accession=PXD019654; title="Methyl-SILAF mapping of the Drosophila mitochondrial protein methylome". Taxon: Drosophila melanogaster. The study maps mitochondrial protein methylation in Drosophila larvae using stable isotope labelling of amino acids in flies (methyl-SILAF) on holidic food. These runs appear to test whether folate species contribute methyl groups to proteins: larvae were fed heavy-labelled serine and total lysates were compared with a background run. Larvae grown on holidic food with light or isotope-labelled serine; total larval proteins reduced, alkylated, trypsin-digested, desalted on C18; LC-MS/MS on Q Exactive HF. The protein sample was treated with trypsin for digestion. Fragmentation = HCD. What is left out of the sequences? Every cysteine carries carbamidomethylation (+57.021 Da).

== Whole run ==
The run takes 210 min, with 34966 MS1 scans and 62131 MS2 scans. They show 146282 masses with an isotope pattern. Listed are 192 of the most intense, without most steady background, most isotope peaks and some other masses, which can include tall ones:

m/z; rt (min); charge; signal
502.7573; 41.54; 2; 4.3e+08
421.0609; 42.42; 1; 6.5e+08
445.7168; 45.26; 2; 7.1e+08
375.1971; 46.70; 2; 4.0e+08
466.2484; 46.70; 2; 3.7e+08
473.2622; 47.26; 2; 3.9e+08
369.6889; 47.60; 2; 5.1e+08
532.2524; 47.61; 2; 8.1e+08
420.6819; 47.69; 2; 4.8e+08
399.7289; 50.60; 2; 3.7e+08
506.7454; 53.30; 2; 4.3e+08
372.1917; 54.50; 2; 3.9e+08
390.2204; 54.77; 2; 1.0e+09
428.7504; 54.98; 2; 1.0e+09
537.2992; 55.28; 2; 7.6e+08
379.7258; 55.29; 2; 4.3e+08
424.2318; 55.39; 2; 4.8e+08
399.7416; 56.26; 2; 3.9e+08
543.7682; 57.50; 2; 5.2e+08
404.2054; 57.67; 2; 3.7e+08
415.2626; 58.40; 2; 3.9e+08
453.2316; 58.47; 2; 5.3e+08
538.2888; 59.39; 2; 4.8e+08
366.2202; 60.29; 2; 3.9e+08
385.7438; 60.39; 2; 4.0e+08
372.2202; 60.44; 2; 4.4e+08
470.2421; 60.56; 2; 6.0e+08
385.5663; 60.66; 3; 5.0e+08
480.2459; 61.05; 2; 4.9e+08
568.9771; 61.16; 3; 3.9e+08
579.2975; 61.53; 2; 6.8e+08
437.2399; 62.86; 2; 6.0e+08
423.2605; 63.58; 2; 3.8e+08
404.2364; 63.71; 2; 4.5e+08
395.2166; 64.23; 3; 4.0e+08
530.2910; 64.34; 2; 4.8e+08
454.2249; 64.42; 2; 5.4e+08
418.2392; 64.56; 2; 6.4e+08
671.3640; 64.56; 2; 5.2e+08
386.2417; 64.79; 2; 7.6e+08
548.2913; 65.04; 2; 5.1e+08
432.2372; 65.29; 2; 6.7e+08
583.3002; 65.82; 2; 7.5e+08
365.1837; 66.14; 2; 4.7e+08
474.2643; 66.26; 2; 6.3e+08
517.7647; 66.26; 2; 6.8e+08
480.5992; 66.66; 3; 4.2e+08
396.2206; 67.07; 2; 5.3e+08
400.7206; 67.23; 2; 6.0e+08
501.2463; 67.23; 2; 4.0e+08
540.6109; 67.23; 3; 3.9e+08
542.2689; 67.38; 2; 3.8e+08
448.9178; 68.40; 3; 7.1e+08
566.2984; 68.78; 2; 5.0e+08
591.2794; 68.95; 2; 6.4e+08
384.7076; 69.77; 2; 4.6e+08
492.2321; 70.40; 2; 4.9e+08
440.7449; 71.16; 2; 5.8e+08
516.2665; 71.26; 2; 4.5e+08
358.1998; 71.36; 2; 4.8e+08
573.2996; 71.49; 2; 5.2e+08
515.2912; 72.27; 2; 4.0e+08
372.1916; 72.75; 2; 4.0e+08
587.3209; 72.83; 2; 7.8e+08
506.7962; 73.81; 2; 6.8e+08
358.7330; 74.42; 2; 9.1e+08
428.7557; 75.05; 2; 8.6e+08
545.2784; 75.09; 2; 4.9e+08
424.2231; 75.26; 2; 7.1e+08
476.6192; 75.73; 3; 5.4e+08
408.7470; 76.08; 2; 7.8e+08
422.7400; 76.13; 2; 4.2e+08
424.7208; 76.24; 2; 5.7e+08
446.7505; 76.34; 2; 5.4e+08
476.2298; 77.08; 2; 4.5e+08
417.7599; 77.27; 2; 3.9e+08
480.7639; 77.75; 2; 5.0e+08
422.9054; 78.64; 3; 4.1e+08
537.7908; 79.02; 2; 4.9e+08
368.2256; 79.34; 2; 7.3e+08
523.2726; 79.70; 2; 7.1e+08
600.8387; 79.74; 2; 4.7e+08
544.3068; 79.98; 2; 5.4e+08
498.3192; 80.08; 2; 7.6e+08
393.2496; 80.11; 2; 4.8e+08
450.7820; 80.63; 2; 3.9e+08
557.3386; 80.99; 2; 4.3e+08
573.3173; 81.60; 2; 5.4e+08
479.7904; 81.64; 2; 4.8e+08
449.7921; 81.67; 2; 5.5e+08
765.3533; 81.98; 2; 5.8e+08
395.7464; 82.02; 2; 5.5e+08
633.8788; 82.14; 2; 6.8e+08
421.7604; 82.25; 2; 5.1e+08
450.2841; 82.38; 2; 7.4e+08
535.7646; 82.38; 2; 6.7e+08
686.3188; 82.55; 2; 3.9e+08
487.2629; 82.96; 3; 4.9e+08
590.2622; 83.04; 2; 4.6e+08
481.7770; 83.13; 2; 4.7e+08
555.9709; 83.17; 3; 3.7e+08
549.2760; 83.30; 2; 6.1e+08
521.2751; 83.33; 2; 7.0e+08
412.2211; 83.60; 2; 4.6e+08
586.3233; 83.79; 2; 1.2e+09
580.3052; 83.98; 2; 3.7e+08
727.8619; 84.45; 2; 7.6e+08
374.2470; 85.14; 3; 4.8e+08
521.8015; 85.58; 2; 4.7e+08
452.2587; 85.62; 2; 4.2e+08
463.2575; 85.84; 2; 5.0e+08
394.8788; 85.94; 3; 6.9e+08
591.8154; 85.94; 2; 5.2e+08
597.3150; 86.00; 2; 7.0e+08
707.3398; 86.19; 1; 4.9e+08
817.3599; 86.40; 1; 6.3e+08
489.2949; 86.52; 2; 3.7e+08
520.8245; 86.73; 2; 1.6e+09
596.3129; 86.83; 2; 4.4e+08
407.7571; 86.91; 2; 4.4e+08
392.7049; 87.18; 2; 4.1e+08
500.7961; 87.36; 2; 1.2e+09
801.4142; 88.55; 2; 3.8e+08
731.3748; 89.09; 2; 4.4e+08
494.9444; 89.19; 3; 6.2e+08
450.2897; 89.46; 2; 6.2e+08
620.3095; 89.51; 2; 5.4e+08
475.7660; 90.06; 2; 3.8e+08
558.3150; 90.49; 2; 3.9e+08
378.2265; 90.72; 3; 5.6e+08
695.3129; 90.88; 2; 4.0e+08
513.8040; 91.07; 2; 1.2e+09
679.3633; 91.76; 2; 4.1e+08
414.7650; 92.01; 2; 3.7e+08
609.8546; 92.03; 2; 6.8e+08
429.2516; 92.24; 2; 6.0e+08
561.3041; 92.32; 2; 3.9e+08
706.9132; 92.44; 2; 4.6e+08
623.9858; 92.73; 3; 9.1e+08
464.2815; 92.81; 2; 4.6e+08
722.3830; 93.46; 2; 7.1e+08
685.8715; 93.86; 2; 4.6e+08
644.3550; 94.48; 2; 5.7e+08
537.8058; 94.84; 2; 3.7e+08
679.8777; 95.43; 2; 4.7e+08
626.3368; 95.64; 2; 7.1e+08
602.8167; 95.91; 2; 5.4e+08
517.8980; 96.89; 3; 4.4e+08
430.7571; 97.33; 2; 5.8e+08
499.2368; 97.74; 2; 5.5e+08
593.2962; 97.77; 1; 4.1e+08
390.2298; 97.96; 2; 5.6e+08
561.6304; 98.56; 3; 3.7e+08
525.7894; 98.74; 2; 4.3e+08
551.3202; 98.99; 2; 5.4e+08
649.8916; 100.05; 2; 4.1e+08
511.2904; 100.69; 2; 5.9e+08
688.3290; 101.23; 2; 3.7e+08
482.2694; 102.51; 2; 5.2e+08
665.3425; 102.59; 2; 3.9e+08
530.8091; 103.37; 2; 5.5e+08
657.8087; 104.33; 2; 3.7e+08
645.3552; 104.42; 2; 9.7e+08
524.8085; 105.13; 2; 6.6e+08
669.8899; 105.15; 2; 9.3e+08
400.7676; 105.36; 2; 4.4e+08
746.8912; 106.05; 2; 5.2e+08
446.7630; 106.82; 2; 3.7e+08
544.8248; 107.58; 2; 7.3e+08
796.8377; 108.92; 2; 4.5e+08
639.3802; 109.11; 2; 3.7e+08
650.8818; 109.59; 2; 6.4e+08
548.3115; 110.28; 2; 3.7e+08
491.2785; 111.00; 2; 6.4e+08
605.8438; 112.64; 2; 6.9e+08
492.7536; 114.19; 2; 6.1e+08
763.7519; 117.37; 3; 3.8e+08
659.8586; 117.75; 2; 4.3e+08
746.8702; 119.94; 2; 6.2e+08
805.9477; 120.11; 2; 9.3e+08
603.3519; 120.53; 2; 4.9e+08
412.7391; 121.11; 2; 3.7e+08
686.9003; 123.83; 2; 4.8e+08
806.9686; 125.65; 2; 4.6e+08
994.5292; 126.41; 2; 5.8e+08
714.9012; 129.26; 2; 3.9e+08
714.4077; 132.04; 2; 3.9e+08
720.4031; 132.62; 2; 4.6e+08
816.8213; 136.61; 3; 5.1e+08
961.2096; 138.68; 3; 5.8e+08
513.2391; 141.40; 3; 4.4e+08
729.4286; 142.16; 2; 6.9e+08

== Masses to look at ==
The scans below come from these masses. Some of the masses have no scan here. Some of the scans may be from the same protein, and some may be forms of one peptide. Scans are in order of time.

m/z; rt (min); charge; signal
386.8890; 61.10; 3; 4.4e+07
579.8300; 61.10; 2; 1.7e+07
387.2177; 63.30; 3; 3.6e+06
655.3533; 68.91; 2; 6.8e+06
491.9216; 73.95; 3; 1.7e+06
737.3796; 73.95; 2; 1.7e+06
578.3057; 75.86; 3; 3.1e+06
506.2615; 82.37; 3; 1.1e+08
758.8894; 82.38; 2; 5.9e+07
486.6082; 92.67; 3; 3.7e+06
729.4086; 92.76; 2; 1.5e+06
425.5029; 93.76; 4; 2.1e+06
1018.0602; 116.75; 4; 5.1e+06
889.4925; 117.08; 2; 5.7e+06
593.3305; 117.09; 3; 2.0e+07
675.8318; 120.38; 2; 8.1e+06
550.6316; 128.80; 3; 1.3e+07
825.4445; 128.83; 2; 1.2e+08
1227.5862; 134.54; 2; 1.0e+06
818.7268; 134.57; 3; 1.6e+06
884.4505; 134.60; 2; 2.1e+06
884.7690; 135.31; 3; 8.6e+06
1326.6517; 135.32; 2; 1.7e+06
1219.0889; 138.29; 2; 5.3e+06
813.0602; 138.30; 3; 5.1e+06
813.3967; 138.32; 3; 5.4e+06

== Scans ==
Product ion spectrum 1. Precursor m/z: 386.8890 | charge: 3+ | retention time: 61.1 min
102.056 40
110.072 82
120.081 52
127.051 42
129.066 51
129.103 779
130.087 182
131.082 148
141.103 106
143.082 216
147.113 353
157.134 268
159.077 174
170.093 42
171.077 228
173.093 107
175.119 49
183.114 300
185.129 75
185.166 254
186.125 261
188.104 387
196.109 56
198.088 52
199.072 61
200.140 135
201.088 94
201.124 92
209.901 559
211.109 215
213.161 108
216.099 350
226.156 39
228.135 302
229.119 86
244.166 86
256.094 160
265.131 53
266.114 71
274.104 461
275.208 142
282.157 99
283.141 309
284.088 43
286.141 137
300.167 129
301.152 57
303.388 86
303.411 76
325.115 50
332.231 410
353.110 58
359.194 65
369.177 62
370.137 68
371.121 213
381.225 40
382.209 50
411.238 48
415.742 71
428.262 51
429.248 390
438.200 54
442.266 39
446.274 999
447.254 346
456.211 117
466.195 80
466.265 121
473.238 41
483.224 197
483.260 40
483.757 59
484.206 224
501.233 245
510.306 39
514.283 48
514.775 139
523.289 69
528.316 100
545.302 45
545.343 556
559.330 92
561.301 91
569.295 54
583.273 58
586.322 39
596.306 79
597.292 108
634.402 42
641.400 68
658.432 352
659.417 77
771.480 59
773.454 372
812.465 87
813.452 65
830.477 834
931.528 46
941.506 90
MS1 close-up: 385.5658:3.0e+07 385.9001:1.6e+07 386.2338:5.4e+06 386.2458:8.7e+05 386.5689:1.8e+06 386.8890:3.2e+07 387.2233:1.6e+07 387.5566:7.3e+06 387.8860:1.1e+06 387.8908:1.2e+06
Leading candidate: INTGDLVNGKK (confidence 99%)
Identified fragments:
y1 147.113
y2 275.208
y3 332.231
y4 446.274
y5 545.343
y6 658.432
y7 773.454
y8 830.477
y8++ 415.742
y9 931.528
y9++ 466.265
y10++ 523.289
b2 228.135
b5 501.233
y1-H2O 129.103
y1-NH3 130.087
y4-H2O 428.262
y4-NH3 429.248
y5-NH3 528.316
y6-NH3 641.400
y8-H2O 812.465
y8-NH3 813.452
y10-H2O++ 514.283
y10-NH3++ 514.775
b2-NH3 211.109
b4-NH3 369.177
b5-H2O 483.224
b5-NH3 484.206
b6-H2O 596.306
b6-NH3 597.292
a2 200.140
a5 473.238
int. TG-CO 131.082
int. TG 159.077
int. LV-CO 185.166
int. GK 186.125
int. NT-CO 188.104
int. NT-H2O 198.088
int. DL-CO 201.124
int. LV 213.161
int. NT 216.099
int. DL 229.119
int. TGD-H2O 256.094
int. TGD 274.104
int. GDL 286.141
int. NGK 300.167

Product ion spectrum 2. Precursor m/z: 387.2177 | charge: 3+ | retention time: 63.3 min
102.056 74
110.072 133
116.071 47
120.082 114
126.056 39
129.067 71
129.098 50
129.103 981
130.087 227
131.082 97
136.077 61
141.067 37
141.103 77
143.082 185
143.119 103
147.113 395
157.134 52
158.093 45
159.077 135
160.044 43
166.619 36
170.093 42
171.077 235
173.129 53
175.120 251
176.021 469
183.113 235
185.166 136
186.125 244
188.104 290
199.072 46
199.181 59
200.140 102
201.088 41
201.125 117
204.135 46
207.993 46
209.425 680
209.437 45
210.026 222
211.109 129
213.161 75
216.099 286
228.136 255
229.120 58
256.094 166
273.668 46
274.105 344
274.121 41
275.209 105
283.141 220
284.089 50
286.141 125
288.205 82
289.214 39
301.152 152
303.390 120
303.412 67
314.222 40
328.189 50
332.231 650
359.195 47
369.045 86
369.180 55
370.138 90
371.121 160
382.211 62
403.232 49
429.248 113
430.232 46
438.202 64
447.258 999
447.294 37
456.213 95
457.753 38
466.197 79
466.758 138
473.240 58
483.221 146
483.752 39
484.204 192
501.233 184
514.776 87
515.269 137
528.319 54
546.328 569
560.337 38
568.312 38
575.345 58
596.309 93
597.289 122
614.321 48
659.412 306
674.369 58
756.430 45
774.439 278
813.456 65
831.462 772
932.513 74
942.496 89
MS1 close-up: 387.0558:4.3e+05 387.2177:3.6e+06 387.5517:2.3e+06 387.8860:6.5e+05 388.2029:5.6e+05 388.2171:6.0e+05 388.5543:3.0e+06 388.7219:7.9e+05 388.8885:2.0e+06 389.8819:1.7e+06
Relative to scan 1, this peptide measures about 0.99 Da heavier. Shared peaks include scan 1's b2, b5, y1, y2 and y3. Moved by the same mass: scan 1's y4 to 447.258, y5 to 546.328, y6 to 659.412, y7 to 774.439, y8 to 831.462.
Leading candidate: INTGDLVN[Deamidated]GKK (confidence 99%)
Identified fragments:
y1 147.113
y2 275.209
y3 332.231
y3++ 166.619
y4 447.258
y5 546.328
y5++ 273.668
y6 659.412
y7 774.439
y8 831.462
y9 932.513
y9++ 466.758
b2 228.136
b5 501.233
b6 614.321
y1-H2O 129.103
y1-NH3 130.087
y3-H2O 314.222
y4-H2O 429.248
y4-NH3 430.232
y7-H2O 756.430
y8-H2O 813.456
y9-H2O++ 457.753
y10-H2O++ 514.776
y10-NH3++ 515.269
b2-NH3 211.109
b4-NH3 369.180
b5-H2O 483.221
b5-NH3 484.204
b6-H2O 596.309
b6-NH3 597.289
a2 200.140
a5 473.240
int. TG-CO 131.082
int. TG-H2O 141.067
int. TG 159.077
int. LV-CO 185.166
int. GK 186.125
int. NT-CO 188.104
int. DL-CO 201.125
int. LV 213.161
int. NT 216.099
int. DL 229.120
int. TGD-H2O 256.094
int. TGD 274.105
int. GDL 286.141
int. N[Deamidated]GK 301.152
int. DLV 328.189

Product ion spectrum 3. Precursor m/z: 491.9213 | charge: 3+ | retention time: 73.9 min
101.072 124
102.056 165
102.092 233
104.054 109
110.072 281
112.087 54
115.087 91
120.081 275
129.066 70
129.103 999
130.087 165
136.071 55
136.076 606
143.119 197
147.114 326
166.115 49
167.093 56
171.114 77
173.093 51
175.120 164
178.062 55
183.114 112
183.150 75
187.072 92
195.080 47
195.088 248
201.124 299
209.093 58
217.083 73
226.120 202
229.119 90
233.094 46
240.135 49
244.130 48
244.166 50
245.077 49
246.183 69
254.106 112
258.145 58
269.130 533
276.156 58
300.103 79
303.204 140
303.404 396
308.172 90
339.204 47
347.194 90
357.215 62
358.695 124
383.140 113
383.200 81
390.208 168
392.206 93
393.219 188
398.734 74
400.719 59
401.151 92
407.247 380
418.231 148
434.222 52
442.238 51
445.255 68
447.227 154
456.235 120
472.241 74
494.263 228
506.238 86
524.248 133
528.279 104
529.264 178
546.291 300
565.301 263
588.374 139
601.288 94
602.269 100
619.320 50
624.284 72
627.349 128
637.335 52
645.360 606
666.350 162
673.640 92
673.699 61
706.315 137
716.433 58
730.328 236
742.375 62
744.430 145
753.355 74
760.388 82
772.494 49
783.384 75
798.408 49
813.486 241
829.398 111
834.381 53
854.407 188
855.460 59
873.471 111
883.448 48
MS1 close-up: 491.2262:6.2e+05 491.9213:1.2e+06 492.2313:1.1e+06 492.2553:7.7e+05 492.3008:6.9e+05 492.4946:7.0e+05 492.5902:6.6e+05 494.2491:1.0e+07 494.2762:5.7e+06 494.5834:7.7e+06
Leading candidate: DKLDEEVVQDGVK (confidence 99%)
Identified fragments:
y1 147.114
y2 246.183
y3 303.204
y4 418.231
y5 546.291
y6 645.360
y7 744.430
y8 873.471
b2 244.130
b3 357.215
b4 472.241
b5 601.288
b6 730.328
b7 829.398
y1-H2O 129.103
y1-NH3 130.087
y5-H2O 528.279
y5-NH3 529.264
y6-H2O 627.349
y8-H2O 855.460
b2-H2O 226.120
b3-H2O 339.204
immonium Q 101.072
immonium E 102.056
Probably mixed in: GHIESLYNKYQECNDRVNGR (5+, m/z 491.24): y1 175.120, b2 195.088, b3 308.172, y4 445.255, b5 524.248, b6 637.335

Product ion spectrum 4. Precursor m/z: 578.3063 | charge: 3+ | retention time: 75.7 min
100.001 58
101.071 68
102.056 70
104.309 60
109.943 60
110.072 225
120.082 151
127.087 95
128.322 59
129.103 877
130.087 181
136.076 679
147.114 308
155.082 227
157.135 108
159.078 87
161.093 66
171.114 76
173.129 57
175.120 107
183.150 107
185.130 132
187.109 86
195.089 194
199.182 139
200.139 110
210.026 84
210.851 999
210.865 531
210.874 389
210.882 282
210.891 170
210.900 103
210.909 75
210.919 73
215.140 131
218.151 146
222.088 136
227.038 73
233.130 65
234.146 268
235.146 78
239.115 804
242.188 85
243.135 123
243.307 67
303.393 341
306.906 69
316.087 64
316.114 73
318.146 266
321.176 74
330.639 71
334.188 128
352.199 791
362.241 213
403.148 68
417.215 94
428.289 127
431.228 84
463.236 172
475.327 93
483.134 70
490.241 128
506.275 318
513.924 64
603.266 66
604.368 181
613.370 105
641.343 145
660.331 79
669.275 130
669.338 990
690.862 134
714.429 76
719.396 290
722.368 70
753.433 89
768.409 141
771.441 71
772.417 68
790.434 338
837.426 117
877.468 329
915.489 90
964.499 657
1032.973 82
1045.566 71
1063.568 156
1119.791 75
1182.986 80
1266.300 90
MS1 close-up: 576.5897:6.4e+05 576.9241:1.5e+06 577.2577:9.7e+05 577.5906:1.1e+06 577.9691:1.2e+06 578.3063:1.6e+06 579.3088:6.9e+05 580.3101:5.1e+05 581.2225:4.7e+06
Leading candidate: THLPGYVSSADELKSK as its M+1 isotope (confidence 99%)
Identified fragments:
y1 147.114
y2 234.146
y3 362.241
y4 475.327
y5 604.368
y6 719.396
y7 790.434
y8 877.468
y9 964.499
y10 1063.568
y13++ 690.862
b2 239.115
b3 352.199
b5 506.275
b6 669.338
b7 768.409
y1-H2O 129.103
y1-NH3 130.087
y7-H2O 772.417
y10-H2O 1045.566
b3-H2O 334.188
b8-H2O 837.426
a6 641.343
int. PG-CO 127.087
int. PG 155.082
int. SA 159.078
int. VS 187.109
int. EL-CO 215.140
int. LK 242.188
int. EL 243.135
int. ADE 316.114
int. PGY 318.146
int. SADE 403.148
int. PGYV 417.215
int. LPGY 431.228
immonium E 102.056
immonium H 110.072
immonium Y 136.076

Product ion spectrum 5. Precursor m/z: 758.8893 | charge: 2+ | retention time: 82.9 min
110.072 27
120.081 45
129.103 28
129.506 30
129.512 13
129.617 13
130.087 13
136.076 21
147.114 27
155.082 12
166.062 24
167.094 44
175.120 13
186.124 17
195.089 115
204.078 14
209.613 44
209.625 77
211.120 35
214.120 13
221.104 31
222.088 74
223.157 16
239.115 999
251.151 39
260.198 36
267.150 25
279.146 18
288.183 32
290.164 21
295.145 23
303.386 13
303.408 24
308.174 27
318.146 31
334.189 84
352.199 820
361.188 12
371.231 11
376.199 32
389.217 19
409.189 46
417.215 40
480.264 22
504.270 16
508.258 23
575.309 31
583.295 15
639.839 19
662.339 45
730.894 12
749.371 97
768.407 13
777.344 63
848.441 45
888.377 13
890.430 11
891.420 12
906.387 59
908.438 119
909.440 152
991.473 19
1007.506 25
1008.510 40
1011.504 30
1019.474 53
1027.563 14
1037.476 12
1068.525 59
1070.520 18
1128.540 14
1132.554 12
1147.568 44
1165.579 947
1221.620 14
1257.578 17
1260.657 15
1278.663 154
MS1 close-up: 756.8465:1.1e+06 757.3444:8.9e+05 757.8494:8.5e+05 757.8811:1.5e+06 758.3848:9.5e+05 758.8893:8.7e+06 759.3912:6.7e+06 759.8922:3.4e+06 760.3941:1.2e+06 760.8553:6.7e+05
Leading candidate: THLPGYVSSADELK (confidence 99%)
Identified fragments:
y1 147.114
y2 260.198
y4 504.270
y5 575.309
y6 662.339
y7 749.371
y8 848.441
y9 1011.504
y10 1068.525
y11 1165.579
y11++ 583.295
y12 1278.663
y12++ 639.839
b2 239.115
b3 352.199
b7 768.407
b11 1128.540
b12 1257.578
y1-H2O 129.103
y1-NH3 130.087
y3-H2O 371.231
y11-H2O 1147.568
y12-H2O 1260.657
b2-H2O 221.104
b3-H2O 334.189
a2 211.120
int. PG 155.082
int. HL-CO 223.157
int. HL 251.151
int. PGY 318.146
int. PGYV 417.215
immonium H 110.072
immonium Y 136.076

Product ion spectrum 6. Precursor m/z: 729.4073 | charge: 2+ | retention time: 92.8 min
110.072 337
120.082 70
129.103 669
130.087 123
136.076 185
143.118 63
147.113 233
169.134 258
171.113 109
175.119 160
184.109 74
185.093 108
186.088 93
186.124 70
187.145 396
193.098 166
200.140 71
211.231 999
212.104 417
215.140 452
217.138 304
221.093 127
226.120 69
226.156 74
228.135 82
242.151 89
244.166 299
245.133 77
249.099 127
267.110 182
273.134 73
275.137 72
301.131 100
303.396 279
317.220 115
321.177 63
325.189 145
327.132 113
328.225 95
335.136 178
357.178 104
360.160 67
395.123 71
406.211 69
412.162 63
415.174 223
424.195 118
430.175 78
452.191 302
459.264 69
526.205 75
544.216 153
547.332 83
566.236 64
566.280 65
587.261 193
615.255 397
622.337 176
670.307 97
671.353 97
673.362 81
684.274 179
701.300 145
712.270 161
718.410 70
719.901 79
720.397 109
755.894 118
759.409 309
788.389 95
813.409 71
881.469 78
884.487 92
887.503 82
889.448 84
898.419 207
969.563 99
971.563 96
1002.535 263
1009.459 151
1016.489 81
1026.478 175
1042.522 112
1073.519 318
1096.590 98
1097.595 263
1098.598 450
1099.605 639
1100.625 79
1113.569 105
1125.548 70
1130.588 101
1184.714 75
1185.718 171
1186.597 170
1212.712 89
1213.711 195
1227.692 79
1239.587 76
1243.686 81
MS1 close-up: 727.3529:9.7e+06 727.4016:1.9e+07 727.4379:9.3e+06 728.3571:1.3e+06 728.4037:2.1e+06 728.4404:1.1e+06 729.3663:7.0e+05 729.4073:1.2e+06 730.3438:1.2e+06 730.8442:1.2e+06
Leading candidate: TLLQDKPDMVGLK (confidence 99%)
Identified fragments:
y1 147.113
y3 317.220
y5 547.332
y7 759.409
y8 887.503
y9 1002.535
y10 1130.588
y11 1243.686
y11++ 622.337
b2 215.140
b3 328.225
b9 1042.522
y1-H2O 129.103
y1-NH3 130.087
y10-NH3 1113.569
a2 187.145
precursor-H2O++ 720.397
Probably mixed in: GYNVQDLYDASSK (2+, m/z 730.34): b2 221.093, y3 321.177, b3 335.136, y6 670.307, y8 898.419, y9 1026.478, y10 1125.548, y11 1239.587

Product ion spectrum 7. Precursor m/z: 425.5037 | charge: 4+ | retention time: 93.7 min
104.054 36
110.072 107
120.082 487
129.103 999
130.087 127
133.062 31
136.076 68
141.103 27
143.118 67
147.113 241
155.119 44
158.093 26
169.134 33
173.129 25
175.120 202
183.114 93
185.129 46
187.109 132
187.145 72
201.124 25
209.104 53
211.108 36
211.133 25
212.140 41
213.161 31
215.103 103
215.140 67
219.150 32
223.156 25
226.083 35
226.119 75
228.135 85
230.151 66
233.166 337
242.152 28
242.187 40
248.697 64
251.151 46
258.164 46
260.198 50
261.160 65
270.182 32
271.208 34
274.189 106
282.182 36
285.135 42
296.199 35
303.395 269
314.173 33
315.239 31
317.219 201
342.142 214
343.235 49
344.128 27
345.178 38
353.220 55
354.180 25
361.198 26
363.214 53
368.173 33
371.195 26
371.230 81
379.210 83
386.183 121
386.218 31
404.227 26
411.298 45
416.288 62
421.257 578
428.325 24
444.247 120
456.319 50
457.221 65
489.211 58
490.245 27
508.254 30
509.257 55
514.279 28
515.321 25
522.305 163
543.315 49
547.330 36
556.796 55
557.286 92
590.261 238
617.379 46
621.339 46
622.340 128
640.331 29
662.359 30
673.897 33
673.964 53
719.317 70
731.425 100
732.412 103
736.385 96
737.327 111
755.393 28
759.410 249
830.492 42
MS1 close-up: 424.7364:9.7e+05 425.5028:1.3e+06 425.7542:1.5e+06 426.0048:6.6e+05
Compared with scan 6, the neutral mass is about 241.19 Da heavier. Recurring here: scan 6's y1, y3, y5, y7 and y11++. Moved by the same mass: scan 6's b2 to 456.319 (b4 here).
Leading candidate: IKTLLQDKPDMVGLK (confidence 99%)
Identified fragments:
y1 147.113
y2 260.198
y3 317.219
y4 416.288
y5 547.330
y6 662.359
y7 759.410
y11++ 622.340
b2 242.187
b3 343.235
b4 456.319
y1-H2O 129.103
y1-NH3 130.087
y10-H2O++ 556.796
y10-NH3++ 557.286
a3 315.239
a4 428.325
immonium M 104.054

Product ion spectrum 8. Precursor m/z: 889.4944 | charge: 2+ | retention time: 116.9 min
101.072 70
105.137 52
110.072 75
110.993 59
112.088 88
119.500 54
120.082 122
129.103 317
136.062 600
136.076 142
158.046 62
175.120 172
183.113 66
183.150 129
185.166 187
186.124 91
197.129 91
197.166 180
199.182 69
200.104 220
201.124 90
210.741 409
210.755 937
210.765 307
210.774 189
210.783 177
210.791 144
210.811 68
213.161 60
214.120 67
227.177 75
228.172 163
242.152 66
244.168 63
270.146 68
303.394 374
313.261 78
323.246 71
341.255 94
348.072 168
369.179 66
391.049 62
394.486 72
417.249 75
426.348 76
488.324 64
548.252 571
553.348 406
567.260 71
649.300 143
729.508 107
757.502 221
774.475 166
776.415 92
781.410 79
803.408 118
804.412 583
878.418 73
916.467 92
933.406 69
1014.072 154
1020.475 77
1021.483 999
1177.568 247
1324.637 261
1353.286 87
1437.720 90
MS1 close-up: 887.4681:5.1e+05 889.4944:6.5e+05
Leading candidate: KVIIFGVPGAFTPGCSK (confidence 90%)
Identified fragments:
y5 548.252
y6 649.300
y10 1021.483
y12 1177.568
y13 1324.637
y14 1437.720
b2 228.172
b3 341.255
b7 757.502
y1-H2O 129.103
b3-H2O 323.246
a3 313.261
a7 729.508
int. IFGV 417.249
immonium F 120.082

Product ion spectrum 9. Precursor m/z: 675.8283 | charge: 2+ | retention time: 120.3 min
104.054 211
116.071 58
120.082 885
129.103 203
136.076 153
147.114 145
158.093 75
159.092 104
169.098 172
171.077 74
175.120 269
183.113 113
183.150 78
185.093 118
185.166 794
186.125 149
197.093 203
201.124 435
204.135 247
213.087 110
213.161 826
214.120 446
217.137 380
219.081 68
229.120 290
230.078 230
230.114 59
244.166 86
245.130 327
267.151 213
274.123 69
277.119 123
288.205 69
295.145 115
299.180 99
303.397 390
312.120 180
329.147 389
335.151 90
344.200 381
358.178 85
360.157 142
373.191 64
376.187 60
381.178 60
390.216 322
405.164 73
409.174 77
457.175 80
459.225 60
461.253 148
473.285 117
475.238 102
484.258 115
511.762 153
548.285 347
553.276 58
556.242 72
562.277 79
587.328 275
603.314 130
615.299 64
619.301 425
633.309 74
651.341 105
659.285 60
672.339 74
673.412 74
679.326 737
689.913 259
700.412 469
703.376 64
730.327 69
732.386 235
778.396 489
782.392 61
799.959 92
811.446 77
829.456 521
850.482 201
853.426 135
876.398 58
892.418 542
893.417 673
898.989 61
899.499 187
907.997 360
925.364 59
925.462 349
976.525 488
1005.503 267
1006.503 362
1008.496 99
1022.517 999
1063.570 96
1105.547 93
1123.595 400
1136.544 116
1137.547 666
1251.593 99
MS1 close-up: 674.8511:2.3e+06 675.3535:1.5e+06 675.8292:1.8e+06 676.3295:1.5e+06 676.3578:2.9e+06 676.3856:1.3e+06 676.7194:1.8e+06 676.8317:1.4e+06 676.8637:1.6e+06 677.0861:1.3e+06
Leading candidate: VNDPFVMSAWGK (confidence 90%)
Identified fragments:
y1 147.114
y2 204.135
y3 390.216
y4 461.253
y5 548.285
y6 679.326
y7 778.396
y8 925.462
y9 1022.517
y9++ 511.762
y10 1137.547
y11 1251.593
b2 214.120
b3 329.147
b6 672.339
y1-H2O 129.103
y3-NH3 373.191
b2-NH3 197.093
b3-NH3 312.120
b4-NH3 409.174
b5-NH3 556.242
a2 186.125
int. PFV 344.200
int. DPF 360.157
int. DPFV 459.225
int. PFVM 475.238
int. PFVMSA 633.309
immonium M 104.054
immonium F 120.082
immonium W 159.092

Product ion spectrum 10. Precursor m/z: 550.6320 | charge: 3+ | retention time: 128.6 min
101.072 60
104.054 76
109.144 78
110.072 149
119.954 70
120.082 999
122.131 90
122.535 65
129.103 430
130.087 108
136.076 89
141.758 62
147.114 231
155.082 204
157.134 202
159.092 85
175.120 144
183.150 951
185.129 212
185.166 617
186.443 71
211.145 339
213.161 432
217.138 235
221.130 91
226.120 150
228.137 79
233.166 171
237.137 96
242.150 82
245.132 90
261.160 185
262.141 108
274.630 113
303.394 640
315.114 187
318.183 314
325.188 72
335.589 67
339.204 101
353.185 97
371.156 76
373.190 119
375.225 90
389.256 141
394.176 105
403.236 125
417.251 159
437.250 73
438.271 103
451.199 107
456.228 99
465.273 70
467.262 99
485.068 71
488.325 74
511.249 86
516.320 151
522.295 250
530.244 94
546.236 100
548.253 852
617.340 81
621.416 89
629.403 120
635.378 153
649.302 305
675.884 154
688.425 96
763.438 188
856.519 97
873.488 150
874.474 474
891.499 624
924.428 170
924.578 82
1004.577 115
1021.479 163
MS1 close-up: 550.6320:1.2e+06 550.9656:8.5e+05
Against scan 8, the neutral mass is about 128.10 Da lighter. Recurring here: that scan's y5, y6 and y10. Moved by the same mass: scan 8's b3 to 213.161 (b2 here), b7 to 629.403 (b6 here).
Leading candidate: VIIFGVPGAFTPGCSK (confidence 99%)
Identified fragments:
y1 147.114
y3 394.176
y4 451.199
y5 548.253
y5++ 274.630
y6 649.302
y9 924.428
y10 1021.479
y10++ 511.249
b2 213.161
b6 629.403
y1-H2O 129.103
y1-NH3 130.087
y5-H2O 530.244
a2 185.166
int. PGA 226.120
int. PGC 315.114
int. IFG 318.183
int. VPGA 325.188
int. PGAF 373.190
int. IFGV 417.251
immonium F 120.082

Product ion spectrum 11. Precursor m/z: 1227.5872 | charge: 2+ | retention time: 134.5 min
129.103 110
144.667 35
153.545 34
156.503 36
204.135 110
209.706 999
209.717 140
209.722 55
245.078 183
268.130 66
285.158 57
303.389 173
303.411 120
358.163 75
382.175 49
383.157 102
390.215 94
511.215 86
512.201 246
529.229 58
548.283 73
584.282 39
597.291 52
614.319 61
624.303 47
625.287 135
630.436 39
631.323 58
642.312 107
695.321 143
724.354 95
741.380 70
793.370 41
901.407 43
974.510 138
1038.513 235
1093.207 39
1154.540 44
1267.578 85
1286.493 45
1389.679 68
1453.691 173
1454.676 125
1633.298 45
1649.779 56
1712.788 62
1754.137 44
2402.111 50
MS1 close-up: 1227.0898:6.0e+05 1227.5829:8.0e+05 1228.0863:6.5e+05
Leading candidate: QGVDEIVCVSVNDPFVM[Oxidation]SAWGK as its M+1 isotope (confidence 99%)
Identified fragments:
y2 204.135
y3 390.215
y5 548.283
y6 695.321
y9 1038.513
y11 1267.578
y13 1453.691
y15 1712.788
b3 285.158
b5 529.229
b6 642.312
b7 741.380
b8 901.407
y1-H2O 129.103
y6-CH4SO 631.323
y9-CH4SO 974.510
y13-CH4SO 1389.679
y21-NH3++ 1154.540
b3-NH3 268.130
b4-H2O 382.175
b4-NH3 383.157
b5-H2O 511.215
b5-NH3 512.201
b6-H2O 624.303
b6-NH3 625.287
b7-NH3 724.354
a6 614.319
int. DE 245.078
int. DEI 358.163

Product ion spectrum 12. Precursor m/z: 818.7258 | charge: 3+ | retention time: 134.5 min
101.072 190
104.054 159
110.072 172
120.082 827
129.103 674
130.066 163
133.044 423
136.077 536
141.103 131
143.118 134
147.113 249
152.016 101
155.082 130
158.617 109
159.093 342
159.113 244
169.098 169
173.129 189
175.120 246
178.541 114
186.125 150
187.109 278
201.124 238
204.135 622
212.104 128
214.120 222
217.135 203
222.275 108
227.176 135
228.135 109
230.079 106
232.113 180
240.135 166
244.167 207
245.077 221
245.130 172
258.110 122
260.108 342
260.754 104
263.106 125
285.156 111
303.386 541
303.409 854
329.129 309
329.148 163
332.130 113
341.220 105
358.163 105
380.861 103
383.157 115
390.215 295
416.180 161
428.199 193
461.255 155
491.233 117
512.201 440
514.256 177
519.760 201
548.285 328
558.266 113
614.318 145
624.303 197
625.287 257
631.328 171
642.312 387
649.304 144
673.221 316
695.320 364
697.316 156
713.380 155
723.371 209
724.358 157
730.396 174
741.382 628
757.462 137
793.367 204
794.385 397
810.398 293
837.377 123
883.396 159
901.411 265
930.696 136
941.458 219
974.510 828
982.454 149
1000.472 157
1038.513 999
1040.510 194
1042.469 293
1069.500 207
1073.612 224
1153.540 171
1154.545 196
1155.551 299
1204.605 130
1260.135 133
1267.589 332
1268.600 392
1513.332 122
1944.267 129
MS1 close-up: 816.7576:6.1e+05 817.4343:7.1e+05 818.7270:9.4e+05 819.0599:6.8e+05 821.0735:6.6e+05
Leading candidate: QGVDEIVCVSVNDPFVM[Oxidation]SAWGK as its M+1 isotope (confidence 99%)
Identified fragments:
y1 147.113
y2 204.135
y3 390.215
y4 461.255
y5 548.285
y6 695.320
y7 794.385
y8 941.458
y9 1038.513
y9++ 519.760
y10 1153.540
y11 1267.589
b3 285.156
b6 642.312
b7 741.382
b8 901.411
b9 1000.472
y1-H2O 129.103
y2-H2O 186.125
y2-NH3 187.109
y7-CH4SO 730.396
y9-CH4SO 974.510
y21-NH3++ 1154.545
b4-NH3 383.157
b5-NH3 512.201
b6-H2O 624.303
b6-NH3 625.287
b7-H2O 723.371
b7-NH3 724.358
b8-H2O 883.396
b10-H2O 1069.500
a1 101.072
a6 614.318
int. VN 214.120
int. PF-CO 217.135
int. ND 230.079
int. VC-CO 232.113
int. DE 245.077
int. PF 245.130
int. VC 260.108
int. VND 329.148
int. DEI 358.163
int. SVND 416.180
int. PFVM[Oxidation] 491.233
int. PFVM[Oxidation]SA 649.304
immonium M 104.054
immonium F 120.082
immonium C(cam) 133.044
immonium W 159.093
y11 isotope 1268.600

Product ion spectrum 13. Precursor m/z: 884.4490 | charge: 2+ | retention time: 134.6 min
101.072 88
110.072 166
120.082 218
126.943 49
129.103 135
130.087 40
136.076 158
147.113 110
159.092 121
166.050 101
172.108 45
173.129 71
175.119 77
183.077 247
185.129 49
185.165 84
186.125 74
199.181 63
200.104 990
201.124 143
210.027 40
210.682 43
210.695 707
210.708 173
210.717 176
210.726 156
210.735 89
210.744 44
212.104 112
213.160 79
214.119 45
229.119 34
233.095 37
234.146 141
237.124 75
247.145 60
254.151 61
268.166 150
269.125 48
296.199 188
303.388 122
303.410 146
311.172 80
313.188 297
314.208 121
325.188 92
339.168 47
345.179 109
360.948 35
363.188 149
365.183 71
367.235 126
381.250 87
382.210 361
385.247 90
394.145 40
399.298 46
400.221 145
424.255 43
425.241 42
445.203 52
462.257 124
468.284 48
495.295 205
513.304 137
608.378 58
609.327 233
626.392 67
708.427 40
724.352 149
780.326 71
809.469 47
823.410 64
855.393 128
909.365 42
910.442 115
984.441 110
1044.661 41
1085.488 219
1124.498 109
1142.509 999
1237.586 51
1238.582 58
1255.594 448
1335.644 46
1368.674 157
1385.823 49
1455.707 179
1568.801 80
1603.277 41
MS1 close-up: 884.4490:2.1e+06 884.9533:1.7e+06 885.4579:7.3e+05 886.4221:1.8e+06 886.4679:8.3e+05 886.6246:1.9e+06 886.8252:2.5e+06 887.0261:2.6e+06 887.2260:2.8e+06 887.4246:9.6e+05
Leading candidate: AQLSLLGTEMDFVESK (confidence 99%)
Identified fragments:
y1 147.113
y2 234.146
y3 363.188
y4 462.257
y5 609.327
y6 724.352
y7 855.393
y8 984.441
y9 1085.488
y10 1142.509
y11 1255.594
y12 1368.674
y13 1455.707
y14 1568.801
b2 200.104
b3 313.188
b4 400.221
b5 513.304
b6 626.392
y1-H2O 129.103
y1-NH3 130.087
y3-H2O 345.179
y10-H2O 1124.498
y11-H2O 1237.586
b2-NH3 183.077
b4-H2O 382.210
b5-H2O 495.295
b6-H2O 608.378
a2 172.108
int. LS-CO 173.129
int. LS 201.124
int. VE 229.119
int. FV 247.145
int. LSL-H2O 296.199
int. LSL 314.208
int. LLGT 385.247
int. MDF 394.145
immonium Q 101.072
immonium F 120.082
y11-H2O isotope 1238.582

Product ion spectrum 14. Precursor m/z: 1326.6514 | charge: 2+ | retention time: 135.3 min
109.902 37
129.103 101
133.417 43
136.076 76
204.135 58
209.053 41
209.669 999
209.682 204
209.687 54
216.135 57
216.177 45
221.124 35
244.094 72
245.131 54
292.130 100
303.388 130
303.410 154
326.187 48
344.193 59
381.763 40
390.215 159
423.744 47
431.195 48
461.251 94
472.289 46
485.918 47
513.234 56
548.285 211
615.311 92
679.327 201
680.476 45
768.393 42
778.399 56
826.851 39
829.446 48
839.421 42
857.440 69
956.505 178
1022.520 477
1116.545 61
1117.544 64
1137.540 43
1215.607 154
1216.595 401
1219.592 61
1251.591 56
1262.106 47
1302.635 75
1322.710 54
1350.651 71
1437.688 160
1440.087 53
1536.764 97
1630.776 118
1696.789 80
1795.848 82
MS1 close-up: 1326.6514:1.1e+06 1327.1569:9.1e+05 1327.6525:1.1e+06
Relative to scan 9, the neutral mass is about 1301.65 Da heavier. Shared peaks include that scan's y3, y4, y5, y6, y7, y9, y10 and y11. Shifted by that mass: scan 9's b3 to 1630.776 (b15 here).
Leading candidate: SKQGVDEIVCVSVNDPFVMSAWGK (confidence 99%)
Identified fragments:
y2 204.135
y3 390.215
y4 461.251
y5 548.285
y6 679.327
y7 778.399
y9 1022.520
y10 1137.540
y11 1251.591
y12 1350.651
y13 1437.688
y14 1536.764
y15 1696.789
y16 1795.848
b2 216.135
b3 344.193
b6 615.311
b8 857.440
b9 956.505
b10 1116.545
b11 1215.607
b12 1302.635
b15 1630.776
y1-H2O 129.103
y20-H2O++ 1117.544
b3-H2O 326.187
b8-H2O 839.421
a8 829.446
int. PF 245.131

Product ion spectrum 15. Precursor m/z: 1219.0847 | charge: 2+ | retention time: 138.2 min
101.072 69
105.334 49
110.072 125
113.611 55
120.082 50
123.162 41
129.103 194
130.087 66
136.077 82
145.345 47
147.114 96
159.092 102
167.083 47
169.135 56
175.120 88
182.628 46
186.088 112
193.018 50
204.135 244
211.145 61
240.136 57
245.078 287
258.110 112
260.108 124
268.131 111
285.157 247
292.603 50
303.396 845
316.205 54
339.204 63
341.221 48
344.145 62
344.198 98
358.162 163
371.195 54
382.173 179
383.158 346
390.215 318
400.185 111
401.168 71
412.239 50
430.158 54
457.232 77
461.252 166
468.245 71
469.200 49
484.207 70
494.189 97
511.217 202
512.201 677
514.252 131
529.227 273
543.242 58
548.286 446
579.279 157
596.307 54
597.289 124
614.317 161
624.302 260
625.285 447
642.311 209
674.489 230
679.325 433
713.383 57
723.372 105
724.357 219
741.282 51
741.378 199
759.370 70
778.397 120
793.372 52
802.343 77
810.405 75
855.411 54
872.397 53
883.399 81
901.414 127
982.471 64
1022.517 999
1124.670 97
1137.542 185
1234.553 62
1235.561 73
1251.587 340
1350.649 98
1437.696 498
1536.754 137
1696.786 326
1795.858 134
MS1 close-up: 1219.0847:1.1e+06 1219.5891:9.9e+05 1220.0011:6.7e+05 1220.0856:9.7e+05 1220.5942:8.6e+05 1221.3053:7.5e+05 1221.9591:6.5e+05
Against scan 14, this peptide measures about 215.13 Da lighter. The peaks in common include scan 14's y9, y10, y11, y12, y13, y14, y15 and y16. Moved by the same mass: scan 14's b6 to 400.185 (b4 here), b8 to 642.311 (b6 here), b9 to 741.378 (b7 here), b10 to 901.414 (b8 here).
Leading candidate: QGVDEIVCVSVNDPFVMSAWGK (confidence 99%)
Identified fragments:
y1 147.114
y2 204.135
y3 390.215
y4 461.252
y5 548.286
y6 679.325
y7 778.397
y9 1022.517
y10 1137.542
y11 1251.587
y12 1350.649
y13 1437.696
y14 1536.754
y15 1696.786
y16 1795.858
b2 186.088
b3 285.157
b4 400.185
b5 529.227
b6 642.311
b7 741.378
b8 901.414
y1-H2O 129.103
y1-NH3 130.087
y11-NH3 1234.553
b3-NH3 268.131
b4-H2O 382.173
b4-NH3 383.158
b5-H2O 511.217
b5-NH3 512.201
b6-H2O 624.302
b6-NH3 625.285
b7-H2O 723.372
b7-NH3 724.357
b8-H2O 883.399
b9-H2O 982.471
a1 101.072
a6 614.317
a7 713.383
int. DE 245.078
int. VC 260.108
int. VDE 344.145
int. PFV 344.198
int. DEI 358.162
int. GVDE 401.168
int. VDEI 457.232
immonium F 120.082
immonium W 159.092
y11-NH3 isotope 1235.561

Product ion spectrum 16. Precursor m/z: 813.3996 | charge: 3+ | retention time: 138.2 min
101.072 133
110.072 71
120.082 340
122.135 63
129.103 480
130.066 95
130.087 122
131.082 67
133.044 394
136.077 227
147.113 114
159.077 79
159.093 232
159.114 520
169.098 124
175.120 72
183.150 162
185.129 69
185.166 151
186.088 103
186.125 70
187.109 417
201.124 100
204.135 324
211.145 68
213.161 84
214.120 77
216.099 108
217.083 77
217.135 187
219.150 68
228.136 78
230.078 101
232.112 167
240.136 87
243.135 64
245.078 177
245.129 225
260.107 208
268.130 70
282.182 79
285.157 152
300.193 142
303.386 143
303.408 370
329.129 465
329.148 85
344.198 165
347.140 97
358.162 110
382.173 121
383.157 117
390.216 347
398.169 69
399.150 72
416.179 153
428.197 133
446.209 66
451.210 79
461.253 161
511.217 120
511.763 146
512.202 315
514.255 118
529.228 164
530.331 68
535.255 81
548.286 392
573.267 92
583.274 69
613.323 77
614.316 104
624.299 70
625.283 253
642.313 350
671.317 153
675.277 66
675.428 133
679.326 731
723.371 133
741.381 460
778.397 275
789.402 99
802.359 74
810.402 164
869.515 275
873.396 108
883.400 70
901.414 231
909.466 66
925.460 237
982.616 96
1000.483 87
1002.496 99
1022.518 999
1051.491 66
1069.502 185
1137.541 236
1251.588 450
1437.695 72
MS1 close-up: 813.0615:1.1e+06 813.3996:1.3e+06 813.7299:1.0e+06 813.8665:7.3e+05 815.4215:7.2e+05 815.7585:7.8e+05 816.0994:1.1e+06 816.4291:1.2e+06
Leading candidate: QGVDEIVCVSVNDPFVMSAWGK as its M+1 isotope (confidence 90%)
Identified fragments:
y1 147.113
y2 204.135
y3 390.216
y4 461.253
y5 548.286
y6 679.326
y7 778.397
y8 925.460
y9 1022.518
y9++ 511.763
y10 1137.541
y11 1251.588
y13 1437.695
b2 186.088
b3 285.157
b5 529.228
b6 642.313
b7 741.381
b8 901.414
b9 1000.483
y1-H2O 129.103
y1-NH3 130.087
y2-H2O 186.125
y2-NH3 187.109
b3-NH3 268.130
b4-H2O 382.173
b4-NH3 383.157
b5-H2O 511.217
b5-NH3 512.202
b6-H2O 624.299
b6-NH3 625.283
b7-H2O 723.371
b8-H2O 883.400
b10-H2O 1069.502
a1 101.072
a6 614.316
int. SA-CO 131.082
int. SA 159.077
int. IV-CO 185.166
int. IV 213.161
int. VN 214.120
int. DE-CO 217.083
int. PF-CO 217.135
int. ND 230.078
int. VC-CO 232.112
int. EI 243.135
int. DE 245.078
int. PF 245.129
int. VC 260.107
int. CVS-H2O 329.129
int. VND 329.148
int. PFV 344.198
int. CVS 347.140
int. DEI 358.162
int. SVND 416.179
int. VCVS 446.209
immonium F 120.082
immonium C(cam) 133.044
immonium W 159.093

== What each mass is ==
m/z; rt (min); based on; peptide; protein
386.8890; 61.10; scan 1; INTGDLVNGKK; Prx5
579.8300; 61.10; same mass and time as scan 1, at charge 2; INTGDLVNGKK; Prx5
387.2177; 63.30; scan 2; INTGDLVN[Deamidated]GKK; Prx5
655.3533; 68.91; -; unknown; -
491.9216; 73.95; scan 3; DKLDEEVVQDGVK; MagR
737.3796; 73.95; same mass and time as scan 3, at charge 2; DKLDEEVVQDGVK; MagR
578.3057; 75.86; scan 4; THLPGYVSSADELKSK as its M+1 isotope; Prx5
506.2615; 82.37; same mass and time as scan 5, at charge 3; THLPGYVSSADELK; Prx5
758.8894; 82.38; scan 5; THLPGYVSSADELK; Prx5
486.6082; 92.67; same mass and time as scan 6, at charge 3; TLLQDKPDMVGLK; MagR
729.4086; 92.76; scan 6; TLLQDKPDMVGLK; MagR
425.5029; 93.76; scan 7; IKTLLQDKPDMVGLK; MagR
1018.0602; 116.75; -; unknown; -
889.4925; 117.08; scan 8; KVIIFGVPGAFTPGCSK; Prx5
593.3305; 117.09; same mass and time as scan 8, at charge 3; KVIIFGVPGAFTPGCSK; Prx5
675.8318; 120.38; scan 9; VNDPFVMSAWGK; Prx5
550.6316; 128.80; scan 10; VIIFGVPGAFTPGCSK; Prx5
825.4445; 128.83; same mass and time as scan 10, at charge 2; VIIFGVPGAFTPGCSK; Prx5
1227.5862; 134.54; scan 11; QGVDEIVCVSVNDPFVM[Oxidation]SAWGK as its M+1 isotope; Prx5
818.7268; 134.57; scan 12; QGVDEIVCVSVNDPFVM[Oxidation]SAWGK as its M+1 isotope; Prx5
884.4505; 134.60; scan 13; AQLSLLGTEMDFVESK; MagR
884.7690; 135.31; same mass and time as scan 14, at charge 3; SKQGVDEIVCVSVNDPFVMSAWGK; Prx5
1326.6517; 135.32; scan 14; SKQGVDEIVCVSVNDPFVMSAWGK; Prx5
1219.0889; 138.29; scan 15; QGVDEIVCVSVNDPFVMSAWGK; Prx5
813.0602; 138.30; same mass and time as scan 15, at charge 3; QGVDEIVCVSVNDPFVMSAWGK; Prx5
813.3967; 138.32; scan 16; QGVDEIVCVSVNDPFVMSAWGK as its M+1 isotope; Prx5

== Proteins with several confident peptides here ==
- Scans 1, 2, 4, 5, 8, 9, 10, 11, 12, 14, 15 and 16: 8 peptides of Peroxiredoxin-5 (Prx5, Q960M4). These scans cover residues 55-119 of its 190 residues.
- Scans 3, 6, 7 and 13: 4 peptides of Iron-sulfur cluster assembly 1 homolog, mitochondrial (MagR, Q8T3X9). These scans cover residues 36-50, 72-84 and 91-106 of its 130 residues.